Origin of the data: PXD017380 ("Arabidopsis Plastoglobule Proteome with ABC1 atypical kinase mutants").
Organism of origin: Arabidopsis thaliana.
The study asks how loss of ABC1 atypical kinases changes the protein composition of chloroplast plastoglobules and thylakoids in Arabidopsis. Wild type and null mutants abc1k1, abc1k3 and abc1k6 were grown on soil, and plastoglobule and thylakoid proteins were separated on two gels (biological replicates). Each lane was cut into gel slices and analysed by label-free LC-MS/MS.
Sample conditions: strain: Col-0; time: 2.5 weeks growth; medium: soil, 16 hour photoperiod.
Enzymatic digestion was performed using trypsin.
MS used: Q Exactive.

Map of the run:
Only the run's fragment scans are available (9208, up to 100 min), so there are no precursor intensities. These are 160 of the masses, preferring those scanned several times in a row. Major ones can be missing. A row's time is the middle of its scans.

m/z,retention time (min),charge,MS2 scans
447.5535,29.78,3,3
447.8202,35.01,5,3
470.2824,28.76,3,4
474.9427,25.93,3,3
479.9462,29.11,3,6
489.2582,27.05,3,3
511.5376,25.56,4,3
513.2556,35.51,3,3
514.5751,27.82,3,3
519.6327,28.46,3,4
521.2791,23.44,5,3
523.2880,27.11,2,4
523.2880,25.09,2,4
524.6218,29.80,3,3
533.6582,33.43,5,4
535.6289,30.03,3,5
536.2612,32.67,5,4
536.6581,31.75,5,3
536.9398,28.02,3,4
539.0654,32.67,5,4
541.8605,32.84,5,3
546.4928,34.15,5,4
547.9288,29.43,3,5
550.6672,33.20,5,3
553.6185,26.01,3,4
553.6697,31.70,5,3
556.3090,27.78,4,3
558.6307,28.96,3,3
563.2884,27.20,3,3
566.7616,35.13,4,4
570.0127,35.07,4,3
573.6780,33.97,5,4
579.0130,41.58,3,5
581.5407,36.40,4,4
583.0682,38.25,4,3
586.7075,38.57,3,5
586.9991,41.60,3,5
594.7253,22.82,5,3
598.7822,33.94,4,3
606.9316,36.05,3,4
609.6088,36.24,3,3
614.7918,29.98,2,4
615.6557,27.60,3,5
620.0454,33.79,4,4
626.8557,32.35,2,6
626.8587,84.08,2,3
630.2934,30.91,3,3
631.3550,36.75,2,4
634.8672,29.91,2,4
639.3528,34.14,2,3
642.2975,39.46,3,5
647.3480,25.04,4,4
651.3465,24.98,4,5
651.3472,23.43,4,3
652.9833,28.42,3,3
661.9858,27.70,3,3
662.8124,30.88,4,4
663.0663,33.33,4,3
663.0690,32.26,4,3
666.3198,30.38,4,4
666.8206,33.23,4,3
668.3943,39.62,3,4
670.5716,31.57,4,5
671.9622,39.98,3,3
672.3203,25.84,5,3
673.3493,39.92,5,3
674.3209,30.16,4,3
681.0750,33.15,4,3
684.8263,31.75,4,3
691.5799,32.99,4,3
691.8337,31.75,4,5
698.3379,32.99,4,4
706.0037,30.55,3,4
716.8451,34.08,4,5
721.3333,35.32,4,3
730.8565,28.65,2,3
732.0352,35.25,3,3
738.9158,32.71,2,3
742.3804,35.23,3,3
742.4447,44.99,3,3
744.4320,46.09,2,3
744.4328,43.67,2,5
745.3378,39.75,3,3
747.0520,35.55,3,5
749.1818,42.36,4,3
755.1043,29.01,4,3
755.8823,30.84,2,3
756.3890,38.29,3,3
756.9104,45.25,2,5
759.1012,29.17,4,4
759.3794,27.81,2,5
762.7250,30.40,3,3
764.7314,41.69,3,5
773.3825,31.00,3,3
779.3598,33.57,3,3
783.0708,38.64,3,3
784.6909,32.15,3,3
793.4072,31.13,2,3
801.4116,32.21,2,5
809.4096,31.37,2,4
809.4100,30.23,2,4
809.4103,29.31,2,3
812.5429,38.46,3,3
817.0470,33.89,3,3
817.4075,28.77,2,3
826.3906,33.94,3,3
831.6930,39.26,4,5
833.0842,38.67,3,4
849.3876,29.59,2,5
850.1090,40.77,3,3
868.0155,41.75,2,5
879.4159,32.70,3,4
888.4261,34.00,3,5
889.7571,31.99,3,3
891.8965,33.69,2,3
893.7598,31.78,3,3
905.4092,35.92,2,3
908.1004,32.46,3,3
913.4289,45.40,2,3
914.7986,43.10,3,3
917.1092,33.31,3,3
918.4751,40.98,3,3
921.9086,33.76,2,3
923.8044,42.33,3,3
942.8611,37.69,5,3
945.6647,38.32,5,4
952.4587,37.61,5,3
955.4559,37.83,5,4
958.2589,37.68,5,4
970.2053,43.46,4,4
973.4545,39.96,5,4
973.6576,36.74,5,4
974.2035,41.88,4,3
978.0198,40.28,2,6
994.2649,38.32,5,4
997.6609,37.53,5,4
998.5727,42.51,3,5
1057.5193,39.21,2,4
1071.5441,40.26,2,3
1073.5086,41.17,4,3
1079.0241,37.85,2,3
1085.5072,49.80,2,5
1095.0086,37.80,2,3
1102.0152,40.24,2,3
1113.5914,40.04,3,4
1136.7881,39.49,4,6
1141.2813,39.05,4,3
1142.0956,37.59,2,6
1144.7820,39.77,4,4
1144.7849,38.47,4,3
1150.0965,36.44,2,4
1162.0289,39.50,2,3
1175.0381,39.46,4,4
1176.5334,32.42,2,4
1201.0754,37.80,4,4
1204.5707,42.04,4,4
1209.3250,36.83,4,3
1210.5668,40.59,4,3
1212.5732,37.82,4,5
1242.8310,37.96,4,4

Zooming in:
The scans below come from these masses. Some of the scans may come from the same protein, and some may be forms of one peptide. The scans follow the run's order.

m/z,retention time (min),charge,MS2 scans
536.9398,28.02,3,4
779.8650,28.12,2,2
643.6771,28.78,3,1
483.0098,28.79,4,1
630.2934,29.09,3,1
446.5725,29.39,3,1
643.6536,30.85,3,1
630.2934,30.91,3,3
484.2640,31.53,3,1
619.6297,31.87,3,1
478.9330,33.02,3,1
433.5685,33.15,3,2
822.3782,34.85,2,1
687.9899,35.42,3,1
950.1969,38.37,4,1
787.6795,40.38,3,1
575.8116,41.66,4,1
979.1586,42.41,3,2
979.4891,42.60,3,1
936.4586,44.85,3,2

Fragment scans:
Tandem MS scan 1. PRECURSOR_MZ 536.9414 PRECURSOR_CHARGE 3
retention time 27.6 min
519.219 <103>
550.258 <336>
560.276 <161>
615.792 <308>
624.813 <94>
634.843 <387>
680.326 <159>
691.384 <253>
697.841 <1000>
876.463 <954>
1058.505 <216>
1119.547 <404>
Ranking: {"TLFQNEPTKPDYR": 0.90}
Assigned peaks:
y4 550.258
y7 +PTK 876.463
y9 +NE 1119.547
y9^2 560.276
y11^2 +FQ 697.841
y10-17^2 615.792
internal FQNE 519.219

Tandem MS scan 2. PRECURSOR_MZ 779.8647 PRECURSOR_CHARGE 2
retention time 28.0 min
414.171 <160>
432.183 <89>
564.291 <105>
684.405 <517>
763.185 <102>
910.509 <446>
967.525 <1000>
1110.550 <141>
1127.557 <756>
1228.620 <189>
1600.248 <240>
Ranking: {"TDNTC[+57.0215]GPEPALVER": 0.90}
Assigned peaks:
y6 684.405
y8 +PE 910.509
y9 +G 967.525
y10 +C[+57.0215] 1127.557
y10^2 564.291
y11 +T 1228.620
b4 432.183
y10-17 1110.550
b4-18 414.171

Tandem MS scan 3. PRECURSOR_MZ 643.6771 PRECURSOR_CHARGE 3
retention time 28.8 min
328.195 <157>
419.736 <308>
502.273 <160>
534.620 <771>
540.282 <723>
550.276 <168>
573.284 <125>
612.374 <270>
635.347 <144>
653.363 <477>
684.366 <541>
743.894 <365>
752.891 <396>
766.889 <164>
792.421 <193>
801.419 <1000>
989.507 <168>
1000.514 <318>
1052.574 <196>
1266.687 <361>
Ranking: {"VIDPHTVDVDGKIYTTR": 0.99}
Assigned peaks:
y4 540.282
y5 +I 653.363
y7^2 +GK 419.736
y9 +VD 1052.574
y11 +VD 1266.687
y12^2 +T 684.366
y13^2 +H 752.891
y14^2 +P 801.419
y5-18 635.347
y13-18^2 743.894
y14-18^2 792.421

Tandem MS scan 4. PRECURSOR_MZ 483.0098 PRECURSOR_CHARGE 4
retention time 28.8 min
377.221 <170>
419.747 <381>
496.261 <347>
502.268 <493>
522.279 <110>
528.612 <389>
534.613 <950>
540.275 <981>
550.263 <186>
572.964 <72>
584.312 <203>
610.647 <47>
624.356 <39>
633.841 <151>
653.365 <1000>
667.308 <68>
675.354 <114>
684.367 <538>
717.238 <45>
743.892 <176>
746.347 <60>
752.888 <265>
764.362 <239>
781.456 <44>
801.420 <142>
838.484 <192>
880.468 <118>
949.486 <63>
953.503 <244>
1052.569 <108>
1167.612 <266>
Same neutral mass as scan 3, in a different charge state and at about the same time. The peaks in common include that scan's y4, y5, y7^2, y9, y12^2, y13^2 and y14^2.
Ranking: {"VIDPHTVDVDGKIYTTR": 0.99}
Assigned peaks:
y3 +TTR 377.221
y4 +Y 540.275
y5 +I 653.365
y6 +K 781.456
y7 +G 838.484
y7^2 419.747
y8 +D 953.503
y9 +V 1052.569
y10 +D 1167.612
y10^2 584.312
y11^2 +V 633.841
y12^2 +T 684.367
y13^2 +H 752.888
y13^3 502.268
y14^2 +P 801.420
y14^3 534.613
y15^3 +D 572.964
y16^3 +I 610.647
y4-18 522.279
y12-18^2 675.354
y13-18^2 743.892
internal PHTVD 550.263

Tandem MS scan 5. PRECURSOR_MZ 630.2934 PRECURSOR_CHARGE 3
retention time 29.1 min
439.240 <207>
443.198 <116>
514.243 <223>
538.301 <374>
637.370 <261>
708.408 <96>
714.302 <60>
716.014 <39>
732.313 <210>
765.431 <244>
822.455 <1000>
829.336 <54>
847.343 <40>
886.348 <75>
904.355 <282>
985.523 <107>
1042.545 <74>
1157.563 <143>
Ranking: {"GRNDAW[+31.9898]DGYGGAVVYTR": 0.90}
Assigned peaks:
y3 +YTR 439.240
y4 +V 538.301
y5 +V 637.370
y6 +A 708.408
y7 +G 765.431
y8 +G 822.455
y9 +Y 985.523
y10 +G 1042.545
y11 +D 1157.563
b4 443.198
b5 +A 514.243
b6 +W[+31.9898] 732.313
b7 +D 847.343
b8 +G 904.355
b6-18 714.302
b7-18 829.336
b8-18 886.348

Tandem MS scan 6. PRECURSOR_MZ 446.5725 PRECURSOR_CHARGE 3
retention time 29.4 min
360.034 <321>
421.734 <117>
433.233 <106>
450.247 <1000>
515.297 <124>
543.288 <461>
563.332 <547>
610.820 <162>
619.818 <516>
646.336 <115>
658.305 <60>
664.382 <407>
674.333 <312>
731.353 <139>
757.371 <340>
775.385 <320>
Ranking: {"VGRTEMTLFQR": 0.99}
Assigned peaks:
y3 +FQR 450.247
y4 +L 563.332
y5 +T 664.382
y10^2 619.818
b5 543.288
b6 +M 674.333
b7 +T 775.385
y10-18^2 610.820
b7-18 757.371
a5 515.297
a6 646.336

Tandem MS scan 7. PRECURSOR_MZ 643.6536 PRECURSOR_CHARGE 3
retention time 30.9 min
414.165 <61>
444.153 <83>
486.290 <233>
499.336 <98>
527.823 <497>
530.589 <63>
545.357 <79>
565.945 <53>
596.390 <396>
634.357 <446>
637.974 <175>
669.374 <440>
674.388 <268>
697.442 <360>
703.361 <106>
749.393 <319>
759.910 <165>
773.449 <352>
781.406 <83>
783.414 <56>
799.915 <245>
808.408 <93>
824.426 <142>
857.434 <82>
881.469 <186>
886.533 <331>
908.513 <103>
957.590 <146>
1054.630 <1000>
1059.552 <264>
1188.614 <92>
Ranking: {"TDNTC[+57.0215]GPEPALVERIEK": 0.99}
Assigned peaks:
y5 674.388
y6 +V 773.449
y7 +L 886.533
y8 +A 957.590
y9 +P 1054.630
y9^2 527.823
y12^2 +GPE 669.374
y13^2 +C[+57.0215] 749.393
y14^2 +T 799.915
b4-18 414.165
p-17^3 637.974
internal C[+57.0215]GPE 444.153

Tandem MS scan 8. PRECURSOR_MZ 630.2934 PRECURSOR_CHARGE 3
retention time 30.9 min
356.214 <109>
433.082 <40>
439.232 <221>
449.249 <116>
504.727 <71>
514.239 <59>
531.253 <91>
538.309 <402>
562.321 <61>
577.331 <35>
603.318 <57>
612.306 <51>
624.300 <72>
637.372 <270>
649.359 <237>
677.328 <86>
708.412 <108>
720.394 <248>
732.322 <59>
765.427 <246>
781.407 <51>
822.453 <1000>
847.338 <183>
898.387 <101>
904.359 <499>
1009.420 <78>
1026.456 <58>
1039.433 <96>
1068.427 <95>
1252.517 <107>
Same precursor as scan 5, but 2 min later. Recurring here: that scan's b7, b8, y3, y4, y5, y6, y7 and y8.
Ranking: {"GRNDAW[+31.9898]DGYGGAVVYTR": 0.90}
Assigned peaks:
y3 +YTR 439.232
y4 +V 538.309
y5 +V 637.372
y6 +A 708.412
y7 +G 765.427
y8 +G 822.453
b5 514.239
b7 +W[+31.9898]D 847.338
b8 +G 904.359
b12 1252.517
p-18^3 624.300

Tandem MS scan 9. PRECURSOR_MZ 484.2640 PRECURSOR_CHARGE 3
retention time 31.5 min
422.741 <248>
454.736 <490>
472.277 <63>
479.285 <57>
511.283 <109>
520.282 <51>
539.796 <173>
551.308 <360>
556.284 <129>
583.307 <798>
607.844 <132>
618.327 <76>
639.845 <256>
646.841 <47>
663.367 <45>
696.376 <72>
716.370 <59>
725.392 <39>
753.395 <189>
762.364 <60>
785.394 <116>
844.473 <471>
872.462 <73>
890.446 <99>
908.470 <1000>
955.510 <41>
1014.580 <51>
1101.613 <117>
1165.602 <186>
Ranking: {"ATLSGLPDRVFM[+15.9949]K": 0.99}
Assigned peaks:
y5 696.376
y7 +PD 908.470
y7^2 454.736
y8^2 +L 511.283
y9^2 +G 539.796
y10 +S 1165.602
y10^2 583.307
y11^2 +L 639.845
y7-64 844.473
y7-18 890.446
y7-64^2 422.741
y9-64 1014.580
y10-64 1101.613
y10-64^2 551.308
internal PDRVFM[+15.9949] 762.364

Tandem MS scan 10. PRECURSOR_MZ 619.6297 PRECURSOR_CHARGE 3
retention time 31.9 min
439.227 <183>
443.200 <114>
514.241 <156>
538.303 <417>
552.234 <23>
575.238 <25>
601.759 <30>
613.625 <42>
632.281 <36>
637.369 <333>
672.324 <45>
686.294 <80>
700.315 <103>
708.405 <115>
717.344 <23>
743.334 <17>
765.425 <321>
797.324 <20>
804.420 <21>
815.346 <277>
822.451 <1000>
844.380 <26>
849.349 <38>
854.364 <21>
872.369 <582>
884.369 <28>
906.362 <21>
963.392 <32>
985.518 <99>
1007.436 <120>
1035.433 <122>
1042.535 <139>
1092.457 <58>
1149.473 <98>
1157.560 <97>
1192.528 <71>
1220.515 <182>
Compared with scan 5, this peptide measures about 31.99 Da lighter. Recurring here: that scan's y4, y5, y6, y7, y8, y9, y10 and y11. Shifted by that mass: scan 5's b6 to 700.315, b7 to 815.346, b8 to 872.369.
Ranking: {"GRNDAWDGYGGAVVYTR": 0.99}
Assigned peaks:
y3 +YTR 439.227
y4 +V 538.303
y5 +V 637.369
y6 +A 708.405
y7 +G 765.425
y8 +G 822.451
y9 +Y 985.518
y10 +G 1042.535
y11 +D 1157.560
y12^2 +W 672.324
b4 443.200
b5 +A 514.241
b6 +W 700.315
b7 +D 815.346
b8 +G 872.369
b9 +Y 1035.433
b10 +G 1092.457
b11 +G 1149.473
b11^2 575.238
b12 +A 1220.515
b7-18 797.324
b8-18 854.364
b12-18^2 601.759
a9 1007.436
p-18^3 613.625

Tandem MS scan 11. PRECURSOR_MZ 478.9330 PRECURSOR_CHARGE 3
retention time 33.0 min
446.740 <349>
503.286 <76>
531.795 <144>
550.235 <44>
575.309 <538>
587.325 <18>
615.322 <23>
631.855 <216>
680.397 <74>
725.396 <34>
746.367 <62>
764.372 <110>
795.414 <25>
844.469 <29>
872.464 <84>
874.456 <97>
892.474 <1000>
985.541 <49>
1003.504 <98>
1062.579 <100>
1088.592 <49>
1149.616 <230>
Compared with scan 9, the neutral mass is about 15.99 Da lighter. Shifted by that mass, divided by the ion's charge: scan 9's y5 to 680.397, y7 to 892.474, y7^2 to 446.740, y8^2 to 503.286, y9^2 to 531.795.
Ranking: {"ATLSGLPDRVFMK": 0.99}
Assigned peaks:
y5 680.397
y6 +D 795.414
y7 +P 892.474
y7^2 446.740
y8^2 +L 503.286
y9 +G 1062.579
y9^2 531.795
y10 +S 1149.616
y10^2 575.309
y11^2 +L 631.855
y7-18 874.456
internal PDRVFM 746.367

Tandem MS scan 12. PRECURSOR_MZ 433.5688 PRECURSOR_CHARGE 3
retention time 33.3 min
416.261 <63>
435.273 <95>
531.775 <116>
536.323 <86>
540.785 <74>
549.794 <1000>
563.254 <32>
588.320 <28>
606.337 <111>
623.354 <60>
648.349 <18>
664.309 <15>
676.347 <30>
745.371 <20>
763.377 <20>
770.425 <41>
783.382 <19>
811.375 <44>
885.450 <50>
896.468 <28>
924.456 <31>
Ranking: {"SIGRDFSTFIR": 0.99}
Assigned peaks:
y3 +FIR 435.273
y4 +T 536.323
y5 +S 623.354
y6 +F 770.425
y7 +D 885.450
y9^2 +GR 549.794
y10^2 +I 606.337
b6 676.347
b7 +S 763.377
y9-18^2 540.785
b7-18 745.371
a6 648.349

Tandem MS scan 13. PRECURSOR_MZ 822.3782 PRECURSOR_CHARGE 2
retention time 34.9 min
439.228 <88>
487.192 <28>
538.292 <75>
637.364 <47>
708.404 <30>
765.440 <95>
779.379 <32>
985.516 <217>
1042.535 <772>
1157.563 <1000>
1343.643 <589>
Against scan 10, the neutral mass is about 213.13 Da lighter. The peaks in common include that scan's y3, y4, y5, y6, y7, y9, y10 and y11. Moved by the same mass: that scan's b6 to 487.192 (b4 here).
Ranking: {"NDAWDGYGGAVVYTR": 0.99}
Assigned peaks:
y3 +YTR 439.228
y4 +V 538.292
y5 +V 637.364
y6 +A 708.404
y7 +G 765.440
y9 +YG 985.516
y10 +G 1042.535
y11 +D 1157.563
y12 +W 1343.643
b4 487.192

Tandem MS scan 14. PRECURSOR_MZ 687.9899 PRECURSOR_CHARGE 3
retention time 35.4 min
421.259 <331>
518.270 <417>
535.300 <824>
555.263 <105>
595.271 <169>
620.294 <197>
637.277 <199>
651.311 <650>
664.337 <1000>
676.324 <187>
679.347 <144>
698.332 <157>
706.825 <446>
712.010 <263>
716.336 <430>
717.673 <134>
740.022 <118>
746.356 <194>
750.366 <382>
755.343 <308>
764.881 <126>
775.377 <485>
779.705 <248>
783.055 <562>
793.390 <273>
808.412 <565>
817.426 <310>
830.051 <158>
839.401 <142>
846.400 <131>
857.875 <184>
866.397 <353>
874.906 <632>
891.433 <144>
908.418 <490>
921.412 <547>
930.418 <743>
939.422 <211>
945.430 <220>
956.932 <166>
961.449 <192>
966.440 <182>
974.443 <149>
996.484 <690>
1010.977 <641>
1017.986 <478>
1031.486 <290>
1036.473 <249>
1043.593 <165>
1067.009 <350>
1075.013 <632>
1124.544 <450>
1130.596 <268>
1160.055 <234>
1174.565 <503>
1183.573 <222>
Ranking: {"LAEGFNELKQDEENFVR and an aluminium ion in place of three protons (+23.958 Da), position not fixed by the fragments": 0.90}
Assigned peaks:
y3 +FVR 421.259
y4 +N 535.300
y5 +E 664.337
y6 +E 793.390
y7 +D 908.418
y8 +Q 1036.473
y13^2 846.400
y14^2 +G 874.906
y15^2 +E 939.422
b5 518.270
y6-18 775.377
y11-18^2 706.825
y14-17^2 866.397
y15-18^2 930.418
y16-17^2 966.440
b13-18^2 755.343
p^2 1031.486

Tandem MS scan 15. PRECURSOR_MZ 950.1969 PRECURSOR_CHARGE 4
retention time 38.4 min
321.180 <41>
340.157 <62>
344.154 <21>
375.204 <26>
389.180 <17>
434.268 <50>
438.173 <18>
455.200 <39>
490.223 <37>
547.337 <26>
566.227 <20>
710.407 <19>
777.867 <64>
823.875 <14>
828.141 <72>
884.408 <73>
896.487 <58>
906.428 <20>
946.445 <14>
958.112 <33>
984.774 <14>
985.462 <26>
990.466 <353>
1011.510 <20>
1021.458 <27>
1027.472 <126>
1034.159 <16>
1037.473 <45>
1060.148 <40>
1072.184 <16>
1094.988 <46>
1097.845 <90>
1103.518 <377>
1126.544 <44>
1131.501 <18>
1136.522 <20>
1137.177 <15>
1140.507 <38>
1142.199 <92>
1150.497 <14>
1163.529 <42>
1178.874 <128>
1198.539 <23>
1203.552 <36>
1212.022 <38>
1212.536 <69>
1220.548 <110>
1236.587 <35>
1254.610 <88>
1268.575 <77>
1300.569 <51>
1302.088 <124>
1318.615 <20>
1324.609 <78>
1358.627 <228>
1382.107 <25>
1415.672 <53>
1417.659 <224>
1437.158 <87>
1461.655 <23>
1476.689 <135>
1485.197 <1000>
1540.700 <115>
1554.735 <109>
Ranking: {"FVQDPNQPGVLYNHDNEYLHYQDDWYILSSK": 0.99}
Assigned peaks:
y3 +SSK 321.180
y4 +L 434.268
y5 +I 547.337
y6 +Y 710.407
y7 +W 896.487
y8 +D 1011.510
y9 +D 1126.544
y10 +Q 1254.610
y11 +Y 1417.659
y12 +H 1554.735
y12^2 777.867
y16^2 1037.473
y17^2 +D 1094.988
y18^2 +H 1163.529
y19^2 +N 1220.548
y20^2 +Y 1302.088
y21^2 +L 1358.627
y23^3 +GV 958.112
y24^2 +P 1485.197
y24^3 990.466
y27^3 +PNQ 1103.518
b3 +FVQ 375.204
b4 +D 490.223
y10-18 1236.587
y19-17^2 1212.022
y24-17^2 1476.689
y25-17^2 1540.700

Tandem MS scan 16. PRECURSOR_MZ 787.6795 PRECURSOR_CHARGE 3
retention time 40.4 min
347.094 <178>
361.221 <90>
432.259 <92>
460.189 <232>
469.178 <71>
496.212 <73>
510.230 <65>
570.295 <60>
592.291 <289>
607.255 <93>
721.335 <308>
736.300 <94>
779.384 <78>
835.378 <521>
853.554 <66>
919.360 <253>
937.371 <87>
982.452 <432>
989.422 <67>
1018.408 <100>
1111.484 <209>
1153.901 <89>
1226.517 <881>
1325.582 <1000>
Ranking: unidentified

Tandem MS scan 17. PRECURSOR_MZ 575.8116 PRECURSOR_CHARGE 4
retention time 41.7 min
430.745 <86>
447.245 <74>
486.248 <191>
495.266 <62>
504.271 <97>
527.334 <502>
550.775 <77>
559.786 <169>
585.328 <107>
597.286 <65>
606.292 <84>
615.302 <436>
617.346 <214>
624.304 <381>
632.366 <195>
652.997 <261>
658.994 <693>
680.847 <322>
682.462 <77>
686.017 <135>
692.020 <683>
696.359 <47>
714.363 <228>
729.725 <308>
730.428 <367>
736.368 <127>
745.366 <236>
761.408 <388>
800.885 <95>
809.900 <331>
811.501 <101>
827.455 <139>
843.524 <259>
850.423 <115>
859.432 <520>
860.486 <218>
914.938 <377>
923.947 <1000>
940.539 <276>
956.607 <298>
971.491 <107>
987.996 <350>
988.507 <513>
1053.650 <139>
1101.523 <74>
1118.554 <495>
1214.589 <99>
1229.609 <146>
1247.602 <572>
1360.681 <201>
Ranking: {"IIVKEVEEIEEEVEKEVEK": 0.99}
Assigned peaks:
y4 504.271
y5 +K 632.366
y6 +E 761.408
y7 +V 860.486
y7^2 430.745
y8^2 +E 495.266
y9 +E 1118.554
y9^2 559.786
y10 +E 1247.602
y10^2 624.304
y11 +I 1360.681
y11^2 680.847
y12^2 +E 745.366
y13^2 +E 809.900
y14^2 +V 859.432
y15^2 +E 923.947
y16^2 +K 987.996
y16^3 658.994
y17^3 +V 692.020
y18^3 +I 729.725
b6 682.462
b7 +E 811.501
b8 +E 940.539
y4-18 486.248
y8-18 971.491
y9-17 1101.523
y9-18^2 550.775
y10-18 1229.609
y10-18^2 615.302
y12-18^2 736.368
y13-18^2 800.885
y14-18^2 850.423
y15-18^2 914.938

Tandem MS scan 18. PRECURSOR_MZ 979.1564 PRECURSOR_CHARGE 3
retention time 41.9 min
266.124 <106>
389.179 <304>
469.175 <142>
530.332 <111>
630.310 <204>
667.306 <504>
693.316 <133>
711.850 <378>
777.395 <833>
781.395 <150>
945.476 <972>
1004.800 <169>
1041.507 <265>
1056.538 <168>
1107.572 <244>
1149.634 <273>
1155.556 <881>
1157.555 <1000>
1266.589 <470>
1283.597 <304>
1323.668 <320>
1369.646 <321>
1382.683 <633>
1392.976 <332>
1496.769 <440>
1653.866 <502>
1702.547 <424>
Ranking: {"KSDLGEFPAPDPSVLVQNFNISDFNGK": 0.90}
Assigned peaks:
y6 667.306
y9 +FNI 1041.507
y10 +N 1155.556
y11 +Q 1283.597
y12 +V 1382.683
b6 630.310
b9 +FPA 945.476
b11 +PD 1157.555
b15^2 777.395
y11-17 1266.589
b14-18^2 711.850

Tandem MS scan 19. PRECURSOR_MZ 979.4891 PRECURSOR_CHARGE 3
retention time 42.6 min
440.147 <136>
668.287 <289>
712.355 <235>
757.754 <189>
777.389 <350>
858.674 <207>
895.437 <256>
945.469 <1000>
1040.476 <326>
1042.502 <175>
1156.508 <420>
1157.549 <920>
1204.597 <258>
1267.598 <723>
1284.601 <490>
Compared with scan 18, this peptide measures about 1.00 Da heavier. Shared peaks include scan 18's b9 and b11. Moved by the same mass: scan 18's y11 to 1284.601.
Ranking: {"KSDLGEFPAPDPSVLVQNFNISDFN[+0.9840]GK": 0.80}
Assigned peaks:
y6 668.287
y10 1156.508
y11 +Q 1284.601
b7 777.389
b9 +PA 945.469
b10 +P 1042.502
b11 +D 1157.549
b14-17^2 712.355

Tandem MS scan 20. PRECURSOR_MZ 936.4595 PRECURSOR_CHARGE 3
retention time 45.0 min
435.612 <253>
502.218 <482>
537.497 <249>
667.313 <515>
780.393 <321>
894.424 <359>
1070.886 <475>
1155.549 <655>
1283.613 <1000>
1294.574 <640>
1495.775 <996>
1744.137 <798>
Relative to scan 18, the neutral mass is about 128.09 Da lighter. The peaks in common include that scan's y6, y10 and y11. Shifted by that mass: scan 18's b6 to 502.218 (b5 here).
Ranking: {"SDLGEFPAPDPSVLVQNFNISDFNGK": 0.90}
Assigned peaks:
y6 667.313
y7 +I 780.393
y8 +N 894.424
y10 +NF 1155.549
y11 +Q 1283.613
y13 +LV 1495.775
b5 502.218

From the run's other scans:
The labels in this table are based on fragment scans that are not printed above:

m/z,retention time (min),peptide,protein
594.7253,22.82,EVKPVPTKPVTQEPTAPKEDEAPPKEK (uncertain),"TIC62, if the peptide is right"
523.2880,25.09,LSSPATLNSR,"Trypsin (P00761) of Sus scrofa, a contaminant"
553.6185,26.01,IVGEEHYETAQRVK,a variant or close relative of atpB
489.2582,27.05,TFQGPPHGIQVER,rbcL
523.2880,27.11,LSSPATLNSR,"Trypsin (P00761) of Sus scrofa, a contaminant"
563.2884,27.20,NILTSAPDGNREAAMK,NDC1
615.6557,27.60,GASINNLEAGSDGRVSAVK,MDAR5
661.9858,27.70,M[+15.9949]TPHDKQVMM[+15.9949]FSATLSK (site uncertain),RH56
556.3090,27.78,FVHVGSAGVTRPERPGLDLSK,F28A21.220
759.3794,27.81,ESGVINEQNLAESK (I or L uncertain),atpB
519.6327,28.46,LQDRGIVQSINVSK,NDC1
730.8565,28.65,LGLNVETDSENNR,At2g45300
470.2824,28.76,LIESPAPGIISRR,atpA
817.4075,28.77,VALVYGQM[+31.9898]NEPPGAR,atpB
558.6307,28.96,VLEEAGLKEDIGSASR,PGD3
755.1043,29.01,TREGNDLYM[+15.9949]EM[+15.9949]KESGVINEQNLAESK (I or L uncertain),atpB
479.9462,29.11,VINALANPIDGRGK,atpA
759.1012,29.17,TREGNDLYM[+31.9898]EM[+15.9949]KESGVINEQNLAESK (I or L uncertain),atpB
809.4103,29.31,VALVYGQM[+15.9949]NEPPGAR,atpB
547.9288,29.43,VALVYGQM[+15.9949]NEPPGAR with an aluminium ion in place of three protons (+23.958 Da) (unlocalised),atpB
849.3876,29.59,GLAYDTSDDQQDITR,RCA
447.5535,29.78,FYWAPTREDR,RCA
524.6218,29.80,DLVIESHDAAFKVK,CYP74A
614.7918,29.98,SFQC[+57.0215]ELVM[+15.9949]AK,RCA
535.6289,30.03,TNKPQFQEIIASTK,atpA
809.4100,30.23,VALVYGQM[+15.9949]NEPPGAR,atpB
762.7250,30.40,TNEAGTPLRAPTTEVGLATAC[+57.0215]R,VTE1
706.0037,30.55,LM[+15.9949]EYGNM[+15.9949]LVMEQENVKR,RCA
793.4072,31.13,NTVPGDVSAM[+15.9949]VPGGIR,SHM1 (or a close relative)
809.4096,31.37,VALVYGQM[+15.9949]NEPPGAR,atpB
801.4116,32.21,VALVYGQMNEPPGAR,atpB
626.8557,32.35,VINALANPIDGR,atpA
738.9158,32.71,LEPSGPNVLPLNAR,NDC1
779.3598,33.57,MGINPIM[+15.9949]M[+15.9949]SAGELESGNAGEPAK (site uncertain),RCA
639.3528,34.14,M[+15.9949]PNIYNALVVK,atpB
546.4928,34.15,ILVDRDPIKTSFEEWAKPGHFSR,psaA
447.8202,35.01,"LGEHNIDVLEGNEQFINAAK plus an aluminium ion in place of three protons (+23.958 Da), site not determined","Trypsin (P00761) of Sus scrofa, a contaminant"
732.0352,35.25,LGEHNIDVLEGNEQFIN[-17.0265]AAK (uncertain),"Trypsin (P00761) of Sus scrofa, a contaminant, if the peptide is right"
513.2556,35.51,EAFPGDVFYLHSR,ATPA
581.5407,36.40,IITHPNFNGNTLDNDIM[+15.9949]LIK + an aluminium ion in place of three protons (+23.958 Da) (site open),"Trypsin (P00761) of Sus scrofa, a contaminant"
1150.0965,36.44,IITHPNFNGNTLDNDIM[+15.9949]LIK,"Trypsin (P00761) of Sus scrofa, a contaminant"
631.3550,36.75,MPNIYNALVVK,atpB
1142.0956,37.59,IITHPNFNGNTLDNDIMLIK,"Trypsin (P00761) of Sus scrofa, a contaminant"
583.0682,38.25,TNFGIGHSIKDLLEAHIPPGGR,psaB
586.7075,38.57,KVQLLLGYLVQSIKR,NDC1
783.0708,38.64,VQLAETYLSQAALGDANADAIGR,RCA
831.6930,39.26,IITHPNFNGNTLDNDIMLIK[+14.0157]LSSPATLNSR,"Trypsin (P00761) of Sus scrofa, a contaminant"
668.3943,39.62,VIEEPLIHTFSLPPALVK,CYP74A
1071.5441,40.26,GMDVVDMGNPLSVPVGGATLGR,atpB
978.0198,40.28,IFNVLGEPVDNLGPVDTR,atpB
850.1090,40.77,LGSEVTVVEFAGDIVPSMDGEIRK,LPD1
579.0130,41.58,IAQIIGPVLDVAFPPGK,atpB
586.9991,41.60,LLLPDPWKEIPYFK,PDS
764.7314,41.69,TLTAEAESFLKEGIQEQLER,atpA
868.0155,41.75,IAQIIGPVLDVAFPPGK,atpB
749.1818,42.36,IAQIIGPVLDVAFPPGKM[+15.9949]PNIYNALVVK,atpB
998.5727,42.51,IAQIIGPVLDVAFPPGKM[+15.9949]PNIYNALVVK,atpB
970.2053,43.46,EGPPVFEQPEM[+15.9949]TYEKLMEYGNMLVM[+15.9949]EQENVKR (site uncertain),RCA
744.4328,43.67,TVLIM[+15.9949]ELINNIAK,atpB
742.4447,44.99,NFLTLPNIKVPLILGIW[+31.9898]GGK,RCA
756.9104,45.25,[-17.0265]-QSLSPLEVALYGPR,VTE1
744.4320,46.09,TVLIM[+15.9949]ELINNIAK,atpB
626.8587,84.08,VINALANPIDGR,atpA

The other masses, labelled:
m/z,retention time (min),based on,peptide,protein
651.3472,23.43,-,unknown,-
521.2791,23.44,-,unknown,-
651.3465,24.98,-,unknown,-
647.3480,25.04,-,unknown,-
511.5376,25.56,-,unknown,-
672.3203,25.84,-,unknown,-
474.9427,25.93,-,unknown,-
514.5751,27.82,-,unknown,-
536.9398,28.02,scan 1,TLFQNEPTKPDYR,EMB2360
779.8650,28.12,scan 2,TDNTC[+57.0215]GPEPALVER,VDE1
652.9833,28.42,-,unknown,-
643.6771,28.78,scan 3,VIDPHTVDVDGKIYTTR,EMB2360
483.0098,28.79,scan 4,VIDPHTVDVDGKIYTTR,EMB2360
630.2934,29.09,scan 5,GRNDAW[+31.9898]DGYGGAVVYTR,VDE1
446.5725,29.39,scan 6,VGRTEMTLFQR,VDE1
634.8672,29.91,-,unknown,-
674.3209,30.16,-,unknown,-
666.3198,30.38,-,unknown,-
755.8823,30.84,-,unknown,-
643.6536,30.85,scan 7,TDNTC[+57.0215]GPEPALVERIEK,VDE1
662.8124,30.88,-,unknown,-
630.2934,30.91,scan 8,GRNDAW[+31.9898]DGYGGAVVYTR,VDE1
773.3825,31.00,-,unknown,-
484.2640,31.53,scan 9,ATLSGLPDRVFM[+15.9949]K,EMB2360
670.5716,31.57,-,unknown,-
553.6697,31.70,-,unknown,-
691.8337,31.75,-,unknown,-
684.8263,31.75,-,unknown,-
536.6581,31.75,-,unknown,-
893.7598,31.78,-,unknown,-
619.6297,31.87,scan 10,GRNDAWDGYGGAVVYTR,VDE1
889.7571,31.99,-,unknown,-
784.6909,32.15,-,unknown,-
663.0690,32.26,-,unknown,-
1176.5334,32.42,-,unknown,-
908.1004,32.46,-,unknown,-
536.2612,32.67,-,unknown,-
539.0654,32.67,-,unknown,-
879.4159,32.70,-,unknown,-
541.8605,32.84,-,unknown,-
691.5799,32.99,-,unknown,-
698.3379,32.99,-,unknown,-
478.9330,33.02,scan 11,ATLSGLPDRVFMK,EMB2360
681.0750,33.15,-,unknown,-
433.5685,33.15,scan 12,SIGRDFSTFIR,VDE1
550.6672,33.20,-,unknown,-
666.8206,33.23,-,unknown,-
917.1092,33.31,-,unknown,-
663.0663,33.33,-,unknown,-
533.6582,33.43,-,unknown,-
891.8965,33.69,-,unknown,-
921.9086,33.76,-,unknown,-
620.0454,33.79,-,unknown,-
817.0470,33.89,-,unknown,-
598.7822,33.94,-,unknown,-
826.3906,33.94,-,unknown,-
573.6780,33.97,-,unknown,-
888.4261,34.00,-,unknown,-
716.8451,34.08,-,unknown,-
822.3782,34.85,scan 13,NDAWDGYGGAVVYTR,VDE1
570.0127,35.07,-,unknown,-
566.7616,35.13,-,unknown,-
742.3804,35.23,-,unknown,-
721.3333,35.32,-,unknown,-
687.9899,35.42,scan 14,"LAEGFNELKQDEENFVR, carrying an aluminium ion in place of three protons (+23.958 Da) at an undetermined site",VDE1
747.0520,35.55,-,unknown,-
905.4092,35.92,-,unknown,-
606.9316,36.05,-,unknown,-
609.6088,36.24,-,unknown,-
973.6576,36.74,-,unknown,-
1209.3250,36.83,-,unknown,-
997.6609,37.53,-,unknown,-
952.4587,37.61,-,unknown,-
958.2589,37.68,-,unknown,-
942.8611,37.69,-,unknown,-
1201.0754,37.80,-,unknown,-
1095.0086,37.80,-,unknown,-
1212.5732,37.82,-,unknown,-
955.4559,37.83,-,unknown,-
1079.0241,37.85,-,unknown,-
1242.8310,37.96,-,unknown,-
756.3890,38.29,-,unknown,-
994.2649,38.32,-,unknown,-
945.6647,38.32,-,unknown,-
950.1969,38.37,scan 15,FVQDPNQPGVLYNHDNEYLHYQDDWYILSSK,VDE1
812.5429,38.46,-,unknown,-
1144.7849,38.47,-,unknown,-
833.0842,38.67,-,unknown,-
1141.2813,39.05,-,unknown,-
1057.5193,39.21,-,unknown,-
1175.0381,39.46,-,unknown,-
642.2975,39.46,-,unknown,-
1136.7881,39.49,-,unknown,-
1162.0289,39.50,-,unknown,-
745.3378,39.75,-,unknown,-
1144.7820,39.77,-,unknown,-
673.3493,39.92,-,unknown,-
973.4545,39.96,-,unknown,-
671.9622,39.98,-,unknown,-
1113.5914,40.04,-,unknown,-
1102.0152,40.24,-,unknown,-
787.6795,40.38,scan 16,unknown,-
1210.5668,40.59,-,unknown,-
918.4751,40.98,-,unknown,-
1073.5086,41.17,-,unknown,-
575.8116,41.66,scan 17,IIVKEVEEIEEEVEKEVEK,VDE1
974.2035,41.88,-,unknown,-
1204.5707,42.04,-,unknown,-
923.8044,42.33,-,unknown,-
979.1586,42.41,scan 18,KSDLGEFPAPDPSVLVQNFNISDFNGK,VDE1
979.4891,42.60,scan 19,KSDLGEFPAPDPSVLVQNFNISDFN[+0.9840]GK (uncertain),"VDE1, if the peptide is right"
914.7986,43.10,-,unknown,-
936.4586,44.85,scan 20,SDLGEFPAPDPSVLVQNFNISDFNGK,VDE1
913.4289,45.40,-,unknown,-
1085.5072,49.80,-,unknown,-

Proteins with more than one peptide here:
- Scans 1, 3, 4, 9 and 11: 3 peptides of Glutathione reductase, chloroplastic (EMB2360, P42770). These scans cover residues 210-226, 417-429 and 470-482 of its 565 residues.
- Scans 2, 5, 6, 7, 8, 10, 12, 13, 14, 15, 17, 18 and 20: 11 peptides of Violaxanthin de-epoxidase, chloroplastic (VDE1, Q39249). These scans cover residues 189-215, 268-298, 313-329, 347-374 and 382-428 of its 462 residues. Scan 19 may belong here too.